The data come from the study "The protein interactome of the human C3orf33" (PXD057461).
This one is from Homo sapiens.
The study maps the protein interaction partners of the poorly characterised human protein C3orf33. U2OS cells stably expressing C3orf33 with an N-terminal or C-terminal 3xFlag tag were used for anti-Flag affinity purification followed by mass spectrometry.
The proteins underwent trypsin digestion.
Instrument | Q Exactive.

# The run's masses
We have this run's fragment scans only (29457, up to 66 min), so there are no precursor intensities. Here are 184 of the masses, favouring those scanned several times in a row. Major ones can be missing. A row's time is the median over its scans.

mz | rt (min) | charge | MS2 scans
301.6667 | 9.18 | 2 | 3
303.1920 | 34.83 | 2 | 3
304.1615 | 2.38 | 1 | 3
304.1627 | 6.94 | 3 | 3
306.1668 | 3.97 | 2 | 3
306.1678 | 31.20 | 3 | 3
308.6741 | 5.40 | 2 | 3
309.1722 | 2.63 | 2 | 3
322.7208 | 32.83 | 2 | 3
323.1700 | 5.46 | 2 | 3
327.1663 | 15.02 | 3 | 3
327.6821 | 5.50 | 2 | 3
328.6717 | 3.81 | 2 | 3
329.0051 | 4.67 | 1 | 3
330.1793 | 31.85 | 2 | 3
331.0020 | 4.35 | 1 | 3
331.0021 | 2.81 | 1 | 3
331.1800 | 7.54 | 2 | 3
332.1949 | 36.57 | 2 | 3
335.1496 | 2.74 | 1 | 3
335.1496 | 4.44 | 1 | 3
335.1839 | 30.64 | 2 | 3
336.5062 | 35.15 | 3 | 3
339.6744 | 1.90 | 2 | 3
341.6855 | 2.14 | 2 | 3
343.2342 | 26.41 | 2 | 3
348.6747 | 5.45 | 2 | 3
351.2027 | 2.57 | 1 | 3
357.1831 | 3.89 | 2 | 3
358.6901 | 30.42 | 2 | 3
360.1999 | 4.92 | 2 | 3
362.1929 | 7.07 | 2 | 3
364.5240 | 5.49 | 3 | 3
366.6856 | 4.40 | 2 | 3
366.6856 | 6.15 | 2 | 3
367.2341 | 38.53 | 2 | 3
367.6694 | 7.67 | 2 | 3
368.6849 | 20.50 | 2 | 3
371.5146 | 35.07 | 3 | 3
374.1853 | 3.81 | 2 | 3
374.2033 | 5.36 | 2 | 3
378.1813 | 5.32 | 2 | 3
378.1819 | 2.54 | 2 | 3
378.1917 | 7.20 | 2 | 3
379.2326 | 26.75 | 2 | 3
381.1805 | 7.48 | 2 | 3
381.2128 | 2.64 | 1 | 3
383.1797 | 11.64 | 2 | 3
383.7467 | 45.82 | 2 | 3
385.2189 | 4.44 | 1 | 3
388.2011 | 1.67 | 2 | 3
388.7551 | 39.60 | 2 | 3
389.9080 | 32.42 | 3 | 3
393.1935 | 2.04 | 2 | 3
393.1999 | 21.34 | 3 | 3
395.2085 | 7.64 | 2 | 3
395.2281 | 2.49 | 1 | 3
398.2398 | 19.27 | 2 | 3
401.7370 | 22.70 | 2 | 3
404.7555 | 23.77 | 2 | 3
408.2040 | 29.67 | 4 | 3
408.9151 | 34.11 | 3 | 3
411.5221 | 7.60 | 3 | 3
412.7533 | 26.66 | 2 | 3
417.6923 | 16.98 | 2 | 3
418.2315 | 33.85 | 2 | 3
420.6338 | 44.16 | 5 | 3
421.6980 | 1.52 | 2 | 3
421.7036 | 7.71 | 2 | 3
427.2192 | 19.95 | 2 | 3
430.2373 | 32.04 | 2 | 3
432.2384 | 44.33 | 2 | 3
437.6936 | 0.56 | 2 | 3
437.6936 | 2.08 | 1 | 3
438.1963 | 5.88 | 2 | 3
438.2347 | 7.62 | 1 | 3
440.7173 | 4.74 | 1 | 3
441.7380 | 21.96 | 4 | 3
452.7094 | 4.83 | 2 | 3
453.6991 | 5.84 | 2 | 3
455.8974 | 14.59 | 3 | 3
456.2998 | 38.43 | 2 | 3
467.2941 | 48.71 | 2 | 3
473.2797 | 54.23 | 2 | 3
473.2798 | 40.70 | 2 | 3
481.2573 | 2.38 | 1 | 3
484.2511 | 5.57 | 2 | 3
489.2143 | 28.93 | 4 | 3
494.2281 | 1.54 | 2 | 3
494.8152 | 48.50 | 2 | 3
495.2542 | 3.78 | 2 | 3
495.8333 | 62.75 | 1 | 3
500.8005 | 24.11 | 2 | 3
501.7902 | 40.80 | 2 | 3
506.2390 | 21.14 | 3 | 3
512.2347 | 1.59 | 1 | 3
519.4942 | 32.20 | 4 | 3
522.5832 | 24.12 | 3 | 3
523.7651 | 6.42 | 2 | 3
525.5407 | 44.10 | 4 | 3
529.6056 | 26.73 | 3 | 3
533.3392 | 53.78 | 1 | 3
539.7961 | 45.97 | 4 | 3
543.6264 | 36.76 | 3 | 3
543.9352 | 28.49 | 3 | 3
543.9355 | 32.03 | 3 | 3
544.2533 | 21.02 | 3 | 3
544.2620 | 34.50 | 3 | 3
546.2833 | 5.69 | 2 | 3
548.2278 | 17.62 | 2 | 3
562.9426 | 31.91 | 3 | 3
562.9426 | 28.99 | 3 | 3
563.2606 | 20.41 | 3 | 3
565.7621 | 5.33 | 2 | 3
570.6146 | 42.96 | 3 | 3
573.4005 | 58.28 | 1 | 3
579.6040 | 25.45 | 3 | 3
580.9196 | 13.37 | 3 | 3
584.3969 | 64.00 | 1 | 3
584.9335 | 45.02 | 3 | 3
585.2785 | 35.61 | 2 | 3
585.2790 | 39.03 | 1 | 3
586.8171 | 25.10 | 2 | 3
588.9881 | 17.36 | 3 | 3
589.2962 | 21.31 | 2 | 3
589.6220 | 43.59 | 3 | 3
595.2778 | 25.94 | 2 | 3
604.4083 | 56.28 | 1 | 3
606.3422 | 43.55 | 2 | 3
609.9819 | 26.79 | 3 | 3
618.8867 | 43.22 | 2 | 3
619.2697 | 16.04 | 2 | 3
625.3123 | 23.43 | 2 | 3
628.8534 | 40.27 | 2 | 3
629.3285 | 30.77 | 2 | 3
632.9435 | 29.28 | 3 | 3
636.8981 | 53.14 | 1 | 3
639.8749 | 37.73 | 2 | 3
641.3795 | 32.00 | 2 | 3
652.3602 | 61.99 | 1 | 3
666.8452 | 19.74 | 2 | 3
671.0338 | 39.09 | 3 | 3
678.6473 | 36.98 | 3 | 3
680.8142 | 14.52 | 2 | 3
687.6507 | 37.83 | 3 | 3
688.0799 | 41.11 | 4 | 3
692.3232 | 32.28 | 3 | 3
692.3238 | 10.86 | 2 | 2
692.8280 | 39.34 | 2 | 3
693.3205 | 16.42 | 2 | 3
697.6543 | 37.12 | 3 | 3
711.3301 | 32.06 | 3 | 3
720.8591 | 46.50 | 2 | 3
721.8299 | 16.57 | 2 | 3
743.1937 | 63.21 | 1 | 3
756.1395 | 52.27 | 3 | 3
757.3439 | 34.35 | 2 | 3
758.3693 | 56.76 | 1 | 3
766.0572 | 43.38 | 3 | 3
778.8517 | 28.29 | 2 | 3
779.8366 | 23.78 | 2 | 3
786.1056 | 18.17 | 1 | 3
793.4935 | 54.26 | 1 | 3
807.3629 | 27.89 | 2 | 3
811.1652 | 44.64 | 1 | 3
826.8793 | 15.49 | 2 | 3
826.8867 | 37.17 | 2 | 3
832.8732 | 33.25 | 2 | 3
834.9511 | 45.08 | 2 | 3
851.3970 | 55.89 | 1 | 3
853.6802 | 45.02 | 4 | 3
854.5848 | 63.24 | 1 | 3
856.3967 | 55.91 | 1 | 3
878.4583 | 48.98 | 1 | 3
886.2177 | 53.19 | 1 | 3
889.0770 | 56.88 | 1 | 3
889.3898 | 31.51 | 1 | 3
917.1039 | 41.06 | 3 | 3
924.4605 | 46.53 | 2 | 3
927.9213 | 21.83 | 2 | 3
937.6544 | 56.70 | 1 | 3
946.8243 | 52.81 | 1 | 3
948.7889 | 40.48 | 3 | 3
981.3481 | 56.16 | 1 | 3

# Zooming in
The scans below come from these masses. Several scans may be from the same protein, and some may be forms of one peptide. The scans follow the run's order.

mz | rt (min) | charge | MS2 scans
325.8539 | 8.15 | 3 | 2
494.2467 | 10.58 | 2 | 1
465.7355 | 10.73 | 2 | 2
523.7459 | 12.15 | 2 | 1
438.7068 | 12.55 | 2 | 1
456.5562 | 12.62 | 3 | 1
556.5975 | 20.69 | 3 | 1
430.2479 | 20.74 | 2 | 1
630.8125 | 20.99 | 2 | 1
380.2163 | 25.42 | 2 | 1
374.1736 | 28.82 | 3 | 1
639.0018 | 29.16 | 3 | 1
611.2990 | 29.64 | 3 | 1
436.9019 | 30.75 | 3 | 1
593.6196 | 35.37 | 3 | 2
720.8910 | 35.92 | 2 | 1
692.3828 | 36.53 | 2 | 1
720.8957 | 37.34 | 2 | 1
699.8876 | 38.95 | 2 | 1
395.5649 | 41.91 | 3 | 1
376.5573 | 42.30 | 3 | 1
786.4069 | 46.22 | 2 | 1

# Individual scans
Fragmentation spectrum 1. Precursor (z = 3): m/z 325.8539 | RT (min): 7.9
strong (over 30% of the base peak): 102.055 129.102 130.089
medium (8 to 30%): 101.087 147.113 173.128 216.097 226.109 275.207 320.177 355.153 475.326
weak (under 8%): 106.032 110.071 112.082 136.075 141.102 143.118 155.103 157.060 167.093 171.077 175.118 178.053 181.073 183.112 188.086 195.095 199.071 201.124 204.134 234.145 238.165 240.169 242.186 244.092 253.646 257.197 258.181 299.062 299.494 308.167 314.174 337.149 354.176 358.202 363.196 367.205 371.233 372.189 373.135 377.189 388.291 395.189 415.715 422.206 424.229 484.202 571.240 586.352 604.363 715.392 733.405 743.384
Ions assigned: y_1 at 147.113, y_2 at 275.207, y_3 at 388.291, y_4 at 475.326, y_4++ at 238.165, y_5 at 604.363, y_6 at 733.405, y_6++ at 367.205, y_7++ at 424.229, b_3 at 372.189, y_1-H2O at 129.102, y_2-H2O at 257.197, y_2-NH3 at 258.181, y_5-H2O at 586.352, y_6-H2O at 715.392, y_6-H2O++ at 358.202, y_7-NH3++ at 415.715, b_3-H2O at 354.176, b_4-NH3 at 484.202, b_5-NH3 at 571.240, prec-NH3+++ at 320.177, int. NEE at 373.135, immonium E at 102.055
Match: KNEESLKK, probability 99%
Source protein: Transforming acidic coiled-coil-containing protein 3 (TACC3, Q9Y6A5)

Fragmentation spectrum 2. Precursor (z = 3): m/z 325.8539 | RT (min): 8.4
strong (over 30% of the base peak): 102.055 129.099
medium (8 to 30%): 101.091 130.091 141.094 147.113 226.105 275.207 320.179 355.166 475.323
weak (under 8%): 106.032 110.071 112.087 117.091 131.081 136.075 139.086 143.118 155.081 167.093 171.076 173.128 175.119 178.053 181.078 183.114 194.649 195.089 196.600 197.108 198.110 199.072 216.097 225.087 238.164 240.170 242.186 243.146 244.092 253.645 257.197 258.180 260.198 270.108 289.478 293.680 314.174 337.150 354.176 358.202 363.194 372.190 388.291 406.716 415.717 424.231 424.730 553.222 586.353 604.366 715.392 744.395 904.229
The same precursor as scan 1. Recurring here: that scan's b_3, y_1, y_2, y_3, y_4, y_4++, y_5 and y_7++.
Ions assigned: y_1 at 147.113, y_2 at 275.207, y_3 at 388.291, y_3++ at 194.649, y_4 at 475.323, y_4++ at 238.164, y_5 at 604.366, y_7++ at 424.231, b_2 at 243.146, b_3 at 372.190, y_2-H2O at 257.197, y_2-NH3 at 258.180, y_5-H2O at 586.353, y_5-H2O++ at 293.680, y_6-H2O at 715.392, y_6-H2O++ at 358.202, y_7-NH3++ at 415.717, b_3-H2O at 354.176, b_7-NH3++ at 406.716, prec-NH3+++ at 320.179, immonium E at 102.055
Match: KNEESLKK, probability 99%
Source protein: Transforming acidic coiled-coil-containing protein 3 (TACC3, Q9Y6A5)

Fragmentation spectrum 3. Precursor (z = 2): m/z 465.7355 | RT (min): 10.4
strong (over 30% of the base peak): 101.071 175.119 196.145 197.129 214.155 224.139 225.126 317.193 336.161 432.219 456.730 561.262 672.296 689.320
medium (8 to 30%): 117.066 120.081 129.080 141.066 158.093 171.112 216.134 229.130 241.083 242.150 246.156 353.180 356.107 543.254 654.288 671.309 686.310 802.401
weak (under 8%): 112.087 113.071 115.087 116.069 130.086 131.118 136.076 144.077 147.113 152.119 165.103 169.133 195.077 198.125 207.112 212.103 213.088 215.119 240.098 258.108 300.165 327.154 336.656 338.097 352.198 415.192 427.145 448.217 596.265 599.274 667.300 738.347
Ions assigned: y_1 at 175.119, y_2 at 246.156, y_3 at 317.193, y_4 at 432.219, y_5 at 561.262, y_6 at 689.320, y_7 at 802.401, b_2 at 242.150, y_1-NH3 at 158.093, y_2-NH3 at 229.130, y_3-NH3 at 300.165, y_4-NH3 at 415.192, y_5-H2O at 543.254, y_6-H2O at 671.309, y_6-NH3 at 672.296, y_6-H2O++ at 336.161, b_2-H2O at 224.139, b_2-NH3 at 225.126, b_3-H2O at 352.198, b_3-NH3 at 353.180, b_5-H2O at 596.265, b_6-H2O at 667.300, b_7-H2O at 738.347, a_1 at 101.071, a_2 at 214.155, prec-H2O++ at 456.730, int. QE-H2O at 240.098, int. QE at 258.108, immonium R-NH3 at 112.087
Match: QLQEDAAR, probability 99%
Source protein: Spectrin beta chain, non-erythrocytic 1 (SPTBN1, Q01082)

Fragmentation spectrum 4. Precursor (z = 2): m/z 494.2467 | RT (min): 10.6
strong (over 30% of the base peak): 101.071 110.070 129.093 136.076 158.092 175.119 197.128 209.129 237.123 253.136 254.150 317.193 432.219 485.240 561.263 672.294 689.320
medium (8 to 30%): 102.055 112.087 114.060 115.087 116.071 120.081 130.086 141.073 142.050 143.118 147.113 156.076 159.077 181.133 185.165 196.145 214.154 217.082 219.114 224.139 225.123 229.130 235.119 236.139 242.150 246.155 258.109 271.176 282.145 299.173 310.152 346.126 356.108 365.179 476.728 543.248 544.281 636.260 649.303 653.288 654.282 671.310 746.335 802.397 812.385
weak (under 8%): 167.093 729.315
Ions assigned: none
Match: unassigned

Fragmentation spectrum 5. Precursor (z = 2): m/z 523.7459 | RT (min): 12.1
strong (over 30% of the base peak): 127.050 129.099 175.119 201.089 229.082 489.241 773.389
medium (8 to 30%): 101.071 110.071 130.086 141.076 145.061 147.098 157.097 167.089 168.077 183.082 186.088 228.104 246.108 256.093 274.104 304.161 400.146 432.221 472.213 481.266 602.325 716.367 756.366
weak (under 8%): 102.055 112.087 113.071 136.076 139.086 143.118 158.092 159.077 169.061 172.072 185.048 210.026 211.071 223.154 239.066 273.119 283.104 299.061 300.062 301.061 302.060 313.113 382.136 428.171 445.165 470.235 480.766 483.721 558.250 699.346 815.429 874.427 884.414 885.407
Ions assigned: y_1 at 175.119, y_2 at 304.161, y_3 at 432.221, y_4 at 489.241, y_5 at 602.325, y_6 at 716.367, y_7 at 773.389, b_2 at 274.104, b_4 at 445.165, b_5 at 558.250, y_1-NH3 at 158.092, y_4-NH3 at 472.213, y_6-NH3 at 699.346, y_7-NH3 at 756.366, b_2-H2O at 256.093, b_3-H2O at 313.113, a_1 at 145.061, a_2 at 246.108, int. TG at 159.077, int. GN at 172.072, int. GQ at 186.088, int. TGN at 273.119, immonium Q at 101.071, immonium E at 102.055, immonium R-NH3 at 112.087
Match: (cam)-DTGNIGQER, probability 70%; alternatively D(cam)TGNIGQER, probability 5%; alternatively none of these, probability 25%
Localization is not certain.
Source protein: Spectrin beta chain, non-erythrocytic 1 (SPTBN1, Q01082), if the peptide is right

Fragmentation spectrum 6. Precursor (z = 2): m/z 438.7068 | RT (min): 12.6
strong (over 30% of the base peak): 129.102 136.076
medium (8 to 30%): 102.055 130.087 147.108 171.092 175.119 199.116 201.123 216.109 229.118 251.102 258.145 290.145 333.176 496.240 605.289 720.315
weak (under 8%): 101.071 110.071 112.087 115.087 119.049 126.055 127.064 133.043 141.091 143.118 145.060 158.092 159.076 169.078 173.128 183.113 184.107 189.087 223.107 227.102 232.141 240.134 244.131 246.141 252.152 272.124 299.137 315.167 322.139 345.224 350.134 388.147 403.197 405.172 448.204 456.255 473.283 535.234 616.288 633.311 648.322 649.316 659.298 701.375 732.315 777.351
Ions assigned: y_1 at 175.119, y_2 at 290.145, y_3 at 405.172, y_5 at 605.289, y_6 at 720.315, b_2 at 272.124, y_1-NH3 at 158.092, y_3-NH3 at 388.147, a_1 at 129.102, a_2 at 244.131, immonium R-NH3 at 112.087
Match: (cam)-VDSIDDR, probability 75%; alternatively none of these, probability 25%
Source protein: Spectrin beta chain, non-erythrocytic 1 (SPTBN1, Q01082), if the peptide is right

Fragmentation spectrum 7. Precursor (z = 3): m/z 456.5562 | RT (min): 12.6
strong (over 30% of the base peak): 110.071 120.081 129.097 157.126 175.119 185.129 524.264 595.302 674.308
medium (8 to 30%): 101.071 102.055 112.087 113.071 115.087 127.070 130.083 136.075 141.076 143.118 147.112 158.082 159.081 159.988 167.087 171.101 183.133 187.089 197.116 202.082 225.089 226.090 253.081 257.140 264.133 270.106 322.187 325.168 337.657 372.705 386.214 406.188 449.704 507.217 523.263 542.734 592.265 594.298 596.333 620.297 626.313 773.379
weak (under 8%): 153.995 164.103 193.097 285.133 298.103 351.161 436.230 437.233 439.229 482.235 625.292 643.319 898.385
Ions assigned: y_1 at 175.119, y_5 at 674.308, y_5++ at 337.657, y_6++ at 406.188, y_7++ at 449.704, y_8++ at 507.217, y_9++ at 542.734, y_10++ at 592.265, b_2 at 185.129, immonium E at 102.055, immonium H at 110.071, immonium R-NH3 at 112.087
Match: ALVADSHPE(cam)SER, probability 40%; alternatively ALVADSHPESE(cam)R, probability 35%; alternatively none of these, probability 25%
Localization is not certain.
Source protein: Spectrin beta chain, non-erythrocytic 1 (SPTBN1, Q01082), if the peptide is right

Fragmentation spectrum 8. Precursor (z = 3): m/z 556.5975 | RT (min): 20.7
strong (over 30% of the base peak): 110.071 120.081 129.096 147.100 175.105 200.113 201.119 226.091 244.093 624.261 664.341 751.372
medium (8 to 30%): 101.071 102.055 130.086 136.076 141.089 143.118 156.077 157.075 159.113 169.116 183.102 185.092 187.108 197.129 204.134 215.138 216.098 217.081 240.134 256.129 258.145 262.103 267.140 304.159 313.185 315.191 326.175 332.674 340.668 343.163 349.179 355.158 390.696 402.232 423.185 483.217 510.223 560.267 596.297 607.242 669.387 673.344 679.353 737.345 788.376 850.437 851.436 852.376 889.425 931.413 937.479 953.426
Ions assigned: y_3 at 423.185, y_4 at 510.223, y_5 at 624.261, y_6 at 737.345, y_7 at 852.376, y_8 at 953.426, b_2 at 258.145, y_1-NH3 at 130.086, y_5-CH4SO at 560.267, y_5-NH3 at 607.242, y_7-CH4SO at 788.376, y_8-CH4SO at 889.425, b_2-H2O at 240.134, b_3-H2O at 355.158, b_4-H2O at 483.217, b_5-H2O at 596.297, b_6-H2O++ at 349.179, a_1 at 102.055, immonium Q at 101.071
Match: EKDQLTTDLNSM(ox)EK, probability 99%
Source protein: Transforming acidic coiled-coil-containing protein 3 (TACC3, Q9Y6A5)

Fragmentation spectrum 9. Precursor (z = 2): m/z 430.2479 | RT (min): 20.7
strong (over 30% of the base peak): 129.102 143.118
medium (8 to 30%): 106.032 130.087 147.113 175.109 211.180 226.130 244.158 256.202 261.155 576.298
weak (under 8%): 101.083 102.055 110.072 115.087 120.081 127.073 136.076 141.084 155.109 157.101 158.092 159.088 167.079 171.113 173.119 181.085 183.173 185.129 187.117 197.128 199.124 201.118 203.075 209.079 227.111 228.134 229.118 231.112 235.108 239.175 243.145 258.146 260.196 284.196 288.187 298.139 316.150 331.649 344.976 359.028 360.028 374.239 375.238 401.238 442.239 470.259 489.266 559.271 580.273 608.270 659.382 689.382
Ions assigned: y_1 at 147.113, y_2 at 261.155, y_3 at 374.239, y_4 at 489.266, y_5 at 576.298, y_6 at 689.382, b_1 at 171.113, b_2 at 284.196, y_1-H2O at 129.102, y_1-NH3 at 130.087, y_2-H2O at 243.145, y_5-NH3 at 559.271, a_1 at 143.118, a_2 at 256.202, int. IN at 228.134, int. DI at 229.118, int. ISD-H2O at 298.139, int. ISD at 316.150
Match: (cam)-LISDINK, probability 90%
Source protein: Spectrin beta chain, non-erythrocytic 1 (SPTBN1, Q01082) (or a close relative)

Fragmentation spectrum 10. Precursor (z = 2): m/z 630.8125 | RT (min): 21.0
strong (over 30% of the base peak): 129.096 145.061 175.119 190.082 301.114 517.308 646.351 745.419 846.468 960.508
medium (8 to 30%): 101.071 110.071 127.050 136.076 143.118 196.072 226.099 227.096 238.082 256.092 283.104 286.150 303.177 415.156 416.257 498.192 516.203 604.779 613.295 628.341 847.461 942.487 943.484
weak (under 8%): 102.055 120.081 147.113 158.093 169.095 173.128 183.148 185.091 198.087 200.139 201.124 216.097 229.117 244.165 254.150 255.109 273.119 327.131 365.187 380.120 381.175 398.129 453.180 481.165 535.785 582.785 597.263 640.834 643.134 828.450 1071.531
Ions assigned: y_1 at 175.119, y_2 at 303.177, y_3 at 416.257, y_4 at 517.308, y_5 at 646.351, y_6 at 745.419, y_7 at 846.468, y_8 at 960.508, b_2 at 301.114, b_3 at 415.156, b_4 at 516.203, y_1-NH3 at 158.093, y_2-NH3 at 286.150, y_5-H2O at 628.341, y_7-H2O at 828.450, y_8-NH3 at 943.484, y_9-NH3 at 1071.531, y_9-H2O++ at 535.785, b_2-H2O at 283.104, b_3-NH3 at 398.129, b_4-H2O at 498.192, b_5-H2O at 597.263, a_1 at 145.061, a_2 at 273.119, int. TV-CO at 173.128, int. NT-H2O at 198.087, int. TV at 201.124, int. NT at 216.097, int. VE at 229.117, immonium Q at 101.071, immonium E at 102.055
Match: (cam)-DQNTVETLQR, probability 65%; alternatively D(cam)QNTVETLQR, probability 10%; alternatively none of these, probability 25%
Localization is not certain.
Source protein: Spectrin beta chain, non-erythrocytic 1 (SPTBN1, Q01082), if the peptide is right

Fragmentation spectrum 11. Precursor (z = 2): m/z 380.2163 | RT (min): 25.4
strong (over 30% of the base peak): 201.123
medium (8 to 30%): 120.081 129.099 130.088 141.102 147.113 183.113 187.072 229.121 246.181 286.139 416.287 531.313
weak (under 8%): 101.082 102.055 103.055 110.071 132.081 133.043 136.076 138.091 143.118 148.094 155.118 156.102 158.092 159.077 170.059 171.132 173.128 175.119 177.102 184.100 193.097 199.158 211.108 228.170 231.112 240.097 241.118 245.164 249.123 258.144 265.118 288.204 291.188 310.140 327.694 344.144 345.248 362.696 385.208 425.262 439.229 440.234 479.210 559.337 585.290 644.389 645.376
Ions assigned: y_1 at 147.113, y_2 at 246.181, y_3 at 345.248, y_4 at 416.287, y_5 at 531.313, b_2 at 229.121, b_3 at 344.144, y_1-NH3 at 130.088, y_2-H2O at 228.170, b_2-H2O at 211.108, a_2 at 201.123, int. DA-CO at 159.077, int. DA at 187.072, int. DAV at 286.139, int. DAVV at 385.208
Match: DLDAVVK, probability 99%
Source protein: Transforming acidic coiled-coil-containing protein 3 (TACC3, Q9Y6A5)

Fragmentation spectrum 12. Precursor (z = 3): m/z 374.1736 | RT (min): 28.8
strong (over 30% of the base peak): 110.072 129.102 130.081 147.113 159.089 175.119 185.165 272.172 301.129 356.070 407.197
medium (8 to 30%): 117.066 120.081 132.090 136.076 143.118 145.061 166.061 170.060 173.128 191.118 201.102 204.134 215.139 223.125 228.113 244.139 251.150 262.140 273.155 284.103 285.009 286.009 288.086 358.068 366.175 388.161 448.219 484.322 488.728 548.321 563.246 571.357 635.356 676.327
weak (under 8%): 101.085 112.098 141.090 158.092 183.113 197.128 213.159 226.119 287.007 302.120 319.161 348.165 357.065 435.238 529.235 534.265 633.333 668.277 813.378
Ions assigned: y_1 at 147.113, y_2 at 262.140, y_3 at 448.219, y_4 at 563.246, y_5 at 676.327, y_6++ at 407.197, y_7++ at 488.728, b_2 at 145.061, y_1-H2O at 129.102, a_2 at 117.066, int. HLD at 366.175, int. SYH at 388.161, immonium H at 110.072, immonium Y at 136.076, immonium W at 159.089
Match: GSYHLDWDK, probability 99%
Source protein: Transforming acidic coiled-coil-containing protein 3 (TACC3, Q9Y6A5)

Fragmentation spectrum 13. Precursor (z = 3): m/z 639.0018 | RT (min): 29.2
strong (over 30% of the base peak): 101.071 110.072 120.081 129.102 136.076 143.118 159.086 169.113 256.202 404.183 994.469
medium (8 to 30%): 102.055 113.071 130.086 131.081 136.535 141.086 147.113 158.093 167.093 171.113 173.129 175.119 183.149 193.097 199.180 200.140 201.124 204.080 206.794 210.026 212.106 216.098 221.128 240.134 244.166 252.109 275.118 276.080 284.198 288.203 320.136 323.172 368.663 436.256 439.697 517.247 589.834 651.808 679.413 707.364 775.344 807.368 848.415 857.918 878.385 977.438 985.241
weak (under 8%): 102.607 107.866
Ions assigned: y_1 at 147.113, y_2 at 244.166, y_7 at 679.413, b_2 at 252.109, b_6++ at 320.136, b_7++ at 368.663, b_8++ at 404.183, b_9 at 878.385, b_9++ at 439.697, y_1-H2O at 129.102, y_1-NH3 at 130.086, a_1 at 167.093, int. APA at 240.134, int. PPGA at 323.172, int. PPGAI at 436.256, immonium H at 110.072
Match: H(cam)GGVC(cam)APAAVATSPPGAIPK, probability 20%; alternatively (cam)-HGGVC(cam)APAAVATSPPGAIPK, probability 15%; alternatively none of these, probability 65%
Localization is not certain.
Source protein: Transforming acidic coiled-coil-containing protein 3 (TACC3, Q9Y6A5), if the peptide is right

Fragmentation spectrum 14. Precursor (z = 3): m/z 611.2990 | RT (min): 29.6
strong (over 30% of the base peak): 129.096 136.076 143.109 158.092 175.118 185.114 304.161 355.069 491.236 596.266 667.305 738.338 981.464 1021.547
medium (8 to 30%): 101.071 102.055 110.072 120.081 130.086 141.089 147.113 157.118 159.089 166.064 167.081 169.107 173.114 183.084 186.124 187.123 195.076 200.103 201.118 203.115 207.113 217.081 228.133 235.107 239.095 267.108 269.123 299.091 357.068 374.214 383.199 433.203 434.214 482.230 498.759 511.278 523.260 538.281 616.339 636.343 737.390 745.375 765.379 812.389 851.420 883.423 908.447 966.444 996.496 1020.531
Ions assigned: y_1 at 175.118, y_2 at 304.161, y_3 at 433.203, y_4 at 596.266, y_5 at 667.305, y_6 at 738.338, y_7 at 851.420, y_8 at 966.444, b_1 at 186.124, b_4 at 523.260, b_5 at 636.343, b_6 at 765.379, b_6++ at 383.199, b_8 at 981.464, b_8++ at 491.236, y_1-NH3 at 158.092, b_3-H2O at 434.214, b_8-H2O++ at 482.230, a_6 at 737.390, int. AY-CO at 207.113, int. TD at 217.081, int. AY at 235.107, int. HE at 267.108, immonium E at 102.055, immonium H at 110.072, immonium Y at 136.076
Match: (cam)-KHEAIETDIAAYEER, probability 80%; alternatively K(cam)HEAIETDIAAYEER, probability 5%; alternatively none of these, probability 15%
Localization is not certain.
Source protein: Spectrin beta chain, non-erythrocytic 1 (SPTBN1, Q01082)

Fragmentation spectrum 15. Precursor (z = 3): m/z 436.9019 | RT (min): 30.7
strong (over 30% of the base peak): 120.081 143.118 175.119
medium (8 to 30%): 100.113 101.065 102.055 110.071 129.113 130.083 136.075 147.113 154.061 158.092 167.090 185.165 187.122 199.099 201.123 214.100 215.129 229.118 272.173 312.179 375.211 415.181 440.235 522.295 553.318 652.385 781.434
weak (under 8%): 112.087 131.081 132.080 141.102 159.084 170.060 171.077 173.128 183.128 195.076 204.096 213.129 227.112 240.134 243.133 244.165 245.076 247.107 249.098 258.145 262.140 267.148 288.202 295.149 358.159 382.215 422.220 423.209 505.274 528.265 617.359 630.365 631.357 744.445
Ions assigned: y_1 at 175.119, y_2 at 312.179, y_3 at 440.235, y_4 at 553.318, y_5 at 652.385, y_6 at 781.434, y_8++ at 505.274, b_3 at 415.181, b_4 at 528.265, y_1-NH3 at 158.092, y_2-NH3 at 295.149, y_3-NH3 at 423.209, y_6-H2O++ at 382.215, a_1 at 143.118, int. EDL at 358.159, immonium E at 102.055, immonium H at 110.071, immonium R-NH3 at 112.087, immonium R at 129.113
Match: (cam)-LEDLEVIQHR, probability 70%; alternatively none of these, probability 30%
Source protein: Spectrin beta chain, non-erythrocytic 1 (SPTBN1, Q01082), if the peptide is right

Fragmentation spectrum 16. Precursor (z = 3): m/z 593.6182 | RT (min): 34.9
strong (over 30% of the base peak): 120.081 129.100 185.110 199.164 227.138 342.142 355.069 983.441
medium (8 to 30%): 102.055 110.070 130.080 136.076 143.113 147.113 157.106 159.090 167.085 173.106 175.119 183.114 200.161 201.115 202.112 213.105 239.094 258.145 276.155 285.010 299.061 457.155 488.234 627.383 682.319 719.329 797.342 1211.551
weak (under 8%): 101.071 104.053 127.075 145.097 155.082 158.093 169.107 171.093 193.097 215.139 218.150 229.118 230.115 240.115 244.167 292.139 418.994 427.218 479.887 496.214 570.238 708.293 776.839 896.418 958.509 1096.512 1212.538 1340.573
Ions assigned: y_1 at 147.113, y_2 at 276.155, y_4 at 488.234, y_5 at 682.319, y_6 at 797.342, y_7 at 896.418, y_8 at 983.441, y_10 at 1211.551, y_12++ at 719.329, y_12+++ at 479.887, y_13++ at 776.839, y_2-H2O at 258.145, immonium E at 102.055, immonium H at 110.070
Match: LLDPEDISVDH(cam)PDEK, probability 90%
Source protein: Spectrin beta chain, non-erythrocytic 1 (SPTBN1, Q01082)

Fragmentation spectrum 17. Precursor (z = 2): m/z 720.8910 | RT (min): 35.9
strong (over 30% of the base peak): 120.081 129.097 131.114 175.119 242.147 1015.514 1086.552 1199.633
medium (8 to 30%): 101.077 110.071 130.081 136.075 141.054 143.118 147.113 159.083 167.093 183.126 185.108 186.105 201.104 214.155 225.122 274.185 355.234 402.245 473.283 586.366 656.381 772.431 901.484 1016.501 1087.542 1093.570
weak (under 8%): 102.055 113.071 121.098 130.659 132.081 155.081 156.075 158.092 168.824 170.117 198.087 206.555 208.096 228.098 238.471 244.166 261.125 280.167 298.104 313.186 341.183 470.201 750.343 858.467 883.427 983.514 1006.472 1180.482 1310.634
Ions assigned: y_1 at 175.119, y_2 at 274.185, y_3 at 402.245, y_4 at 473.283, y_5 at 586.366, y_6 at 772.431, y_8 at 1015.514, y_9 at 1086.552, y_10 at 1199.633, b_2 at 242.147, b_3 at 355.234, y_1-NH3 at 158.092, b_2-NH3 at 225.122, a_2 at 214.155, int. QLA at 313.186, immonium E at 102.055
Match: LQLANEE(cam)IAQVR, probability 75%; alternatively none of these, probability 25%
Source protein: Transforming acidic coiled-coil-containing protein 3 (TACC3, Q9Y6A5), if the peptide is right

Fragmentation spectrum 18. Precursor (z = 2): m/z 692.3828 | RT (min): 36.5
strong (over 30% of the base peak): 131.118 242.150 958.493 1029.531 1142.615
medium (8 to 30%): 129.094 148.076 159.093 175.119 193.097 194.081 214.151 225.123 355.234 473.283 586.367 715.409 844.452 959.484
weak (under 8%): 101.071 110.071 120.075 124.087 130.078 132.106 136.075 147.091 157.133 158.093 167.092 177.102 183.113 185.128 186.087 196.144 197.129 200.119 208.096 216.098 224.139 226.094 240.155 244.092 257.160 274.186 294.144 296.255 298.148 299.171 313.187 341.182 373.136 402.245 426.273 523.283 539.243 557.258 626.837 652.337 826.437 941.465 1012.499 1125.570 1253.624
Ions assigned: y_1 at 175.119, y_2 at 274.186, y_3 at 402.245, y_4 at 473.283, y_5 at 586.367, y_6 at 715.409, y_7 at 844.452, y_8 at 958.493, y_9 at 1029.531, y_10 at 1142.615, b_2 at 242.150, b_3 at 355.234, b_4 at 426.273, y_1-NH3 at 158.093, y_2-NH3 at 257.160, y_7-H2O at 826.437, y_8-NH3 at 941.465, y_9-NH3 at 1012.499, y_11-H2O++ at 626.837, b_2-H2O at 224.139, b_2-NH3 at 225.123, b_5-NH3 at 523.283, int. LA-CO at 157.133, int. LA at 185.128, int. AN at 186.087, int. NE-CO at 216.098, int. NE at 244.092, int. LAN at 299.171, int. QLA at 313.187, int. NEE at 373.136, immonium Q at 101.071
Match: LQLANEEIAQVR, probability 99%
Source protein: Transforming acidic coiled-coil-containing protein 3 (TACC3, Q9Y6A5)

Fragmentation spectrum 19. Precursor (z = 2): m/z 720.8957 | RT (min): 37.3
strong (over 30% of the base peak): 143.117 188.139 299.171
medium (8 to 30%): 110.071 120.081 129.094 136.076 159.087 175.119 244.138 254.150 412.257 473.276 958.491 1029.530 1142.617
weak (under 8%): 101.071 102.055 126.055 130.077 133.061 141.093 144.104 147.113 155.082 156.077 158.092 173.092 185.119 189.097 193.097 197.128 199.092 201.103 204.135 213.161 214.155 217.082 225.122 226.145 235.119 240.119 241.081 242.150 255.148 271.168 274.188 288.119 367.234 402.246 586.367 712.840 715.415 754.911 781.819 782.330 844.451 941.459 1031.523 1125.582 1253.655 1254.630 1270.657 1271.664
Relative to scan 18, this peptide measures about 57.03 Da heavier. The peaks in common include scan 18's y_3, y_4, y_5, y_6, y_7, y_8, y_9 and y_10. Moved by the same mass: scan 18's b_2 to 299.171, b_3 to 412.257.
Ions assigned: y_1 at 175.119, y_2 at 274.188, y_3 at 402.246, y_4 at 473.276, y_5 at 586.367, y_6 at 715.415, y_7 at 844.451, y_8 at 958.491, y_9 at 1029.530, y_10 at 1142.617, y_11 at 1270.657, b_2 at 299.171, b_3 at 412.257, y_1-NH3 at 158.092, y_8-NH3 at 941.459, y_10-NH3 at 1125.582, y_11-NH3 at 1253.655, a_1 at 143.117, int. QL-CO at 214.155, int. QL at 242.150, immonium Q at 101.071, immonium E at 102.055, y_11 isotope at 1271.664
Match: (cam)-LQLANEEIAQVR, probability 85%; alternatively none of these, probability 15%
Source protein: Transforming acidic coiled-coil-containing protein 3 (TACC3, Q9Y6A5)

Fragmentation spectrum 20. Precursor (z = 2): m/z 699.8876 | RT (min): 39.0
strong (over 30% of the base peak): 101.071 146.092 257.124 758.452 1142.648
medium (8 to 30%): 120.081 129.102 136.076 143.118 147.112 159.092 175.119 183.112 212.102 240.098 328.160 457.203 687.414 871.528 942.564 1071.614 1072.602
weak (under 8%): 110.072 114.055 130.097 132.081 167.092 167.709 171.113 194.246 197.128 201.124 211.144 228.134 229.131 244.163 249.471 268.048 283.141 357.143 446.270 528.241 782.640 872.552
Ions assigned: y_1 at 175.119, y_4 at 446.270, y_6 at 687.414, y_7 at 758.452, y_8 at 871.528, y_9 at 942.564, y_10 at 1071.614, y_11 at 1142.648, b_2 at 257.124, b_3 at 328.160, b_4 at 457.203, b_5 at 528.241, b_2-NH3 at 240.098, a_1 at 101.071, a_2 at 229.131, int. SL-H2O at 183.112, int. SL at 201.124
Match: (cam)-AQAEALALQASLR, probability 65%; alternatively none of these, probability 35%
Source protein: Transforming acidic coiled-coil-containing protein 3 (TACC3, Q9Y6A5), if the peptide is right

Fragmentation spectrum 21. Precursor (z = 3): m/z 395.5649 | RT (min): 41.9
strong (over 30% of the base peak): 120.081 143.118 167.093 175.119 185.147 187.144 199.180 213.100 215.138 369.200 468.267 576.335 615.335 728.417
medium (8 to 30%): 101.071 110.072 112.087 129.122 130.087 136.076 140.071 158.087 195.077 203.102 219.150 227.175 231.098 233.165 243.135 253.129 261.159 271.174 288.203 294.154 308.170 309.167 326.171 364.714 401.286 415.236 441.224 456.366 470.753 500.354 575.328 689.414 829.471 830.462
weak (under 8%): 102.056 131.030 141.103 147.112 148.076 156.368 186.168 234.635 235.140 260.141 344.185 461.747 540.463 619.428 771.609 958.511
Ions assigned: y_1 at 175.119, y_2 at 369.200, y_3 at 468.267, y_3++ at 234.635, y_4 at 615.335, y_4++ at 308.170, y_5 at 728.417, y_5++ at 364.714, y_6 at 829.471, y_6++ at 415.236, y_7 at 958.511, b_2 at 227.175, y_7-H2O++ at 470.753, a_2 at 199.180, int. TL-CO at 187.144, int. ET-CO at 203.102, int. TL at 215.138, int. ET at 231.098, int. LF-CO at 233.165, int. LE at 243.135, int. LF at 261.159, int. VH(cam) at 294.154, int. FVH(cam) at 441.224, immonium E at 102.056, immonium H at 110.072, immonium R-NH3 at 112.087, immonium F at 120.081
Match: LLETLFVH(cam)R, probability 90%
Source protein: Very-long-chain enoyl-CoA reductase (TECR, Q9NZ01)

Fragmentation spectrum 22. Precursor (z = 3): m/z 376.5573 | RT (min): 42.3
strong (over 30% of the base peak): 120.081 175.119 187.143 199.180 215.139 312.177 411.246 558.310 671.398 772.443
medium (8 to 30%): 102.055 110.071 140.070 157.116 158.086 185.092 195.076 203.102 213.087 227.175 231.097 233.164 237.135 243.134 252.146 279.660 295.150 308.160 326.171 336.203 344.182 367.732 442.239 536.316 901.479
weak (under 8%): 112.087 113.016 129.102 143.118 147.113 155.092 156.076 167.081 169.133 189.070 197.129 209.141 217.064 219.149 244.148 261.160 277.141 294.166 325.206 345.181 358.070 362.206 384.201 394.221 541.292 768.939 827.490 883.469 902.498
Against scan 21, the neutral mass is about 57.02 Da lighter. Shared peaks include scan 21's b_2 and y_1. Moved by the same mass, divided by the ion's charge: scan 21's y_2 to 312.177, y_3 to 411.246, y_4 to 558.310, y_4++ to 279.660, y_5 to 671.398.
Ions assigned: y_1 at 175.119, y_2 at 312.177, y_3 at 411.246, y_4 at 558.310, y_4++ at 279.660, y_5 at 671.398, y_5++ at 336.203, y_6 at 772.443, y_7 at 901.479, b_2 at 227.175, y_2-H2O at 294.166, y_2-NH3 at 295.150, y_3-NH3 at 394.221, y_4-NH3 at 541.292, y_7-H2O at 883.469, y_7-H2O++ at 442.239, a_2 at 199.180, int. TL-CO at 187.143, int. TL-H2O at 197.129, int. ET-CO at 203.102, int. VH-CO at 209.141, int. ET-H2O at 213.087, int. TL at 215.139, int. ET at 231.097, int. LF-CO at 233.164, int. VH at 237.135, int. LE at 243.134, int. LF at 261.160, int. LET-H2O at 326.171, int. LET at 344.182, int. TLF at 362.206, int. FVH at 384.201, immonium E at 102.055, immonium H at 110.071, immonium R-NH3 at 112.087, immonium F at 120.081
Match: LLETLFVHR, probability 99%
Source protein: Very-long-chain enoyl-CoA reductase (TECR, Q9NZ01)

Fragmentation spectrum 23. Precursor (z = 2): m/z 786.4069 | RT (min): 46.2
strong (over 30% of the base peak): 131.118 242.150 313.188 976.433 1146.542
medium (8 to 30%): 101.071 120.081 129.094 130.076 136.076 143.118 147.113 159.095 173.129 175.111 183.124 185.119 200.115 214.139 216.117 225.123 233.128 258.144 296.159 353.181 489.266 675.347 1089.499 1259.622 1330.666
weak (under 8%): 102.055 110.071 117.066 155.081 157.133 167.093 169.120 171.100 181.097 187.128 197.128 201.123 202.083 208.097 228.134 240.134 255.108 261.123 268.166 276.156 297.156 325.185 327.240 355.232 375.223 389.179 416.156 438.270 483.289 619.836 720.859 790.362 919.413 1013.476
Ions assigned: y_1 at 147.113, y_2 at 276.156, y_3 at 375.223, y_4 at 489.266, y_5 at 675.347, y_6 at 790.362, y_7 at 919.413, y_8 at 976.433, y_10 at 1146.542, y_11 at 1259.622, y_12 at 1330.666, b_2 at 242.150, b_3 at 313.188, b_5 at 483.289, y_2-H2O at 258.144, y_13-H2O++ at 720.859, b_2-NH3 at 225.123, b_3-NH3 at 296.159, int. GLG at 228.134, int. ALGL at 355.232, int. DWN at 416.156, immonium Q at 101.071, immonium E at 102.055
Match: IQALGLGEDWNVEK, probability 99%
Source protein: Procollagen-lysine,2-oxoglutarate 5-dioxygenase 1 (PLOD1, Q02809)

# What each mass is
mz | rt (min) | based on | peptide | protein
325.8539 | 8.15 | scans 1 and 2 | KNEESLKK | TACC3
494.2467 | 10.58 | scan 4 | unlabelled | -
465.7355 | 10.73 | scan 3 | QLQEDAAR | SPTBN1
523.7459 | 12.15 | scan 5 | (cam)-DTGNIGQER (uncertain) | SPTBN1, if the peptide is right
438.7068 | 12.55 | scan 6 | (cam)-VDSIDDR (uncertain) | SPTBN1, if the peptide is right
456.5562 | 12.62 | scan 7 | ALVADSHPE(cam)SER (only a guess) | SPTBN1, if the peptide is right
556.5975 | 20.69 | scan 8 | EKDQLTTDLNSM(ox)EK | TACC3
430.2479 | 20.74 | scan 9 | (cam)-LISDINK | SPTBN1 (or a close relative)
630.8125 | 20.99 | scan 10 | (cam)-DQNTVETLQR (uncertain) | SPTBN1, if the peptide is right
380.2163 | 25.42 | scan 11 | DLDAVVK | TACC3
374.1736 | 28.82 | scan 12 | GSYHLDWDK | TACC3
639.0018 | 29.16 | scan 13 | H(cam)GGVC(cam)APAAVATSPPGAIPK (only a guess) | TACC3, if the peptide is right
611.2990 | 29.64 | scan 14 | (cam)-KHEAIETDIAAYEER (site uncertain) | SPTBN1
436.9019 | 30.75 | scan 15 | (cam)-LEDLEVIQHR (uncertain) | SPTBN1, if the peptide is right
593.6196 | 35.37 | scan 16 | LLDPEDISVDH(cam)PDEK | SPTBN1
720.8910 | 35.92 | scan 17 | LQLANEE(cam)IAQVR (uncertain) | TACC3, if the peptide is right
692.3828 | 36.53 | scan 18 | LQLANEEIAQVR | TACC3
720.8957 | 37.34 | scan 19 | (cam)-LQLANEEIAQVR | TACC3
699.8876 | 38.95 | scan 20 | (cam)-AQAEALALQASLR (uncertain) | TACC3, if the peptide is right
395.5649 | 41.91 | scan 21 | LLETLFVH(cam)R | TECR
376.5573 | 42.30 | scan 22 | LLETLFVHR | TECR
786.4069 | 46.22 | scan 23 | IQALGLGEDWNVEK | PLOD1

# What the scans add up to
- Scans 1, 2, 8, 11, 12, 18 and 19: 5 peptides of Transforming acidic coiled-coil-containing protein 3 (TACC3, Q9Y6A5). These scans cover residues 401-409, 643-649, 707-720, 741-748 and 775-786 of its 838 residues. Scans 13, 17 and 20 may belong here too.
- Scans 3, 9, 14 and 16: 4 peptides of Spectrin beta chain, non-erythrocytic 1 (SPTBN1, Q01082). These scans cover residues 250-264, 388-394, 463-477 and 1862-1869 of its 2364 residues. 1 of the peptides could also come from a close relative. Scans 5, 6, 7, 10 and 15 may belong here too.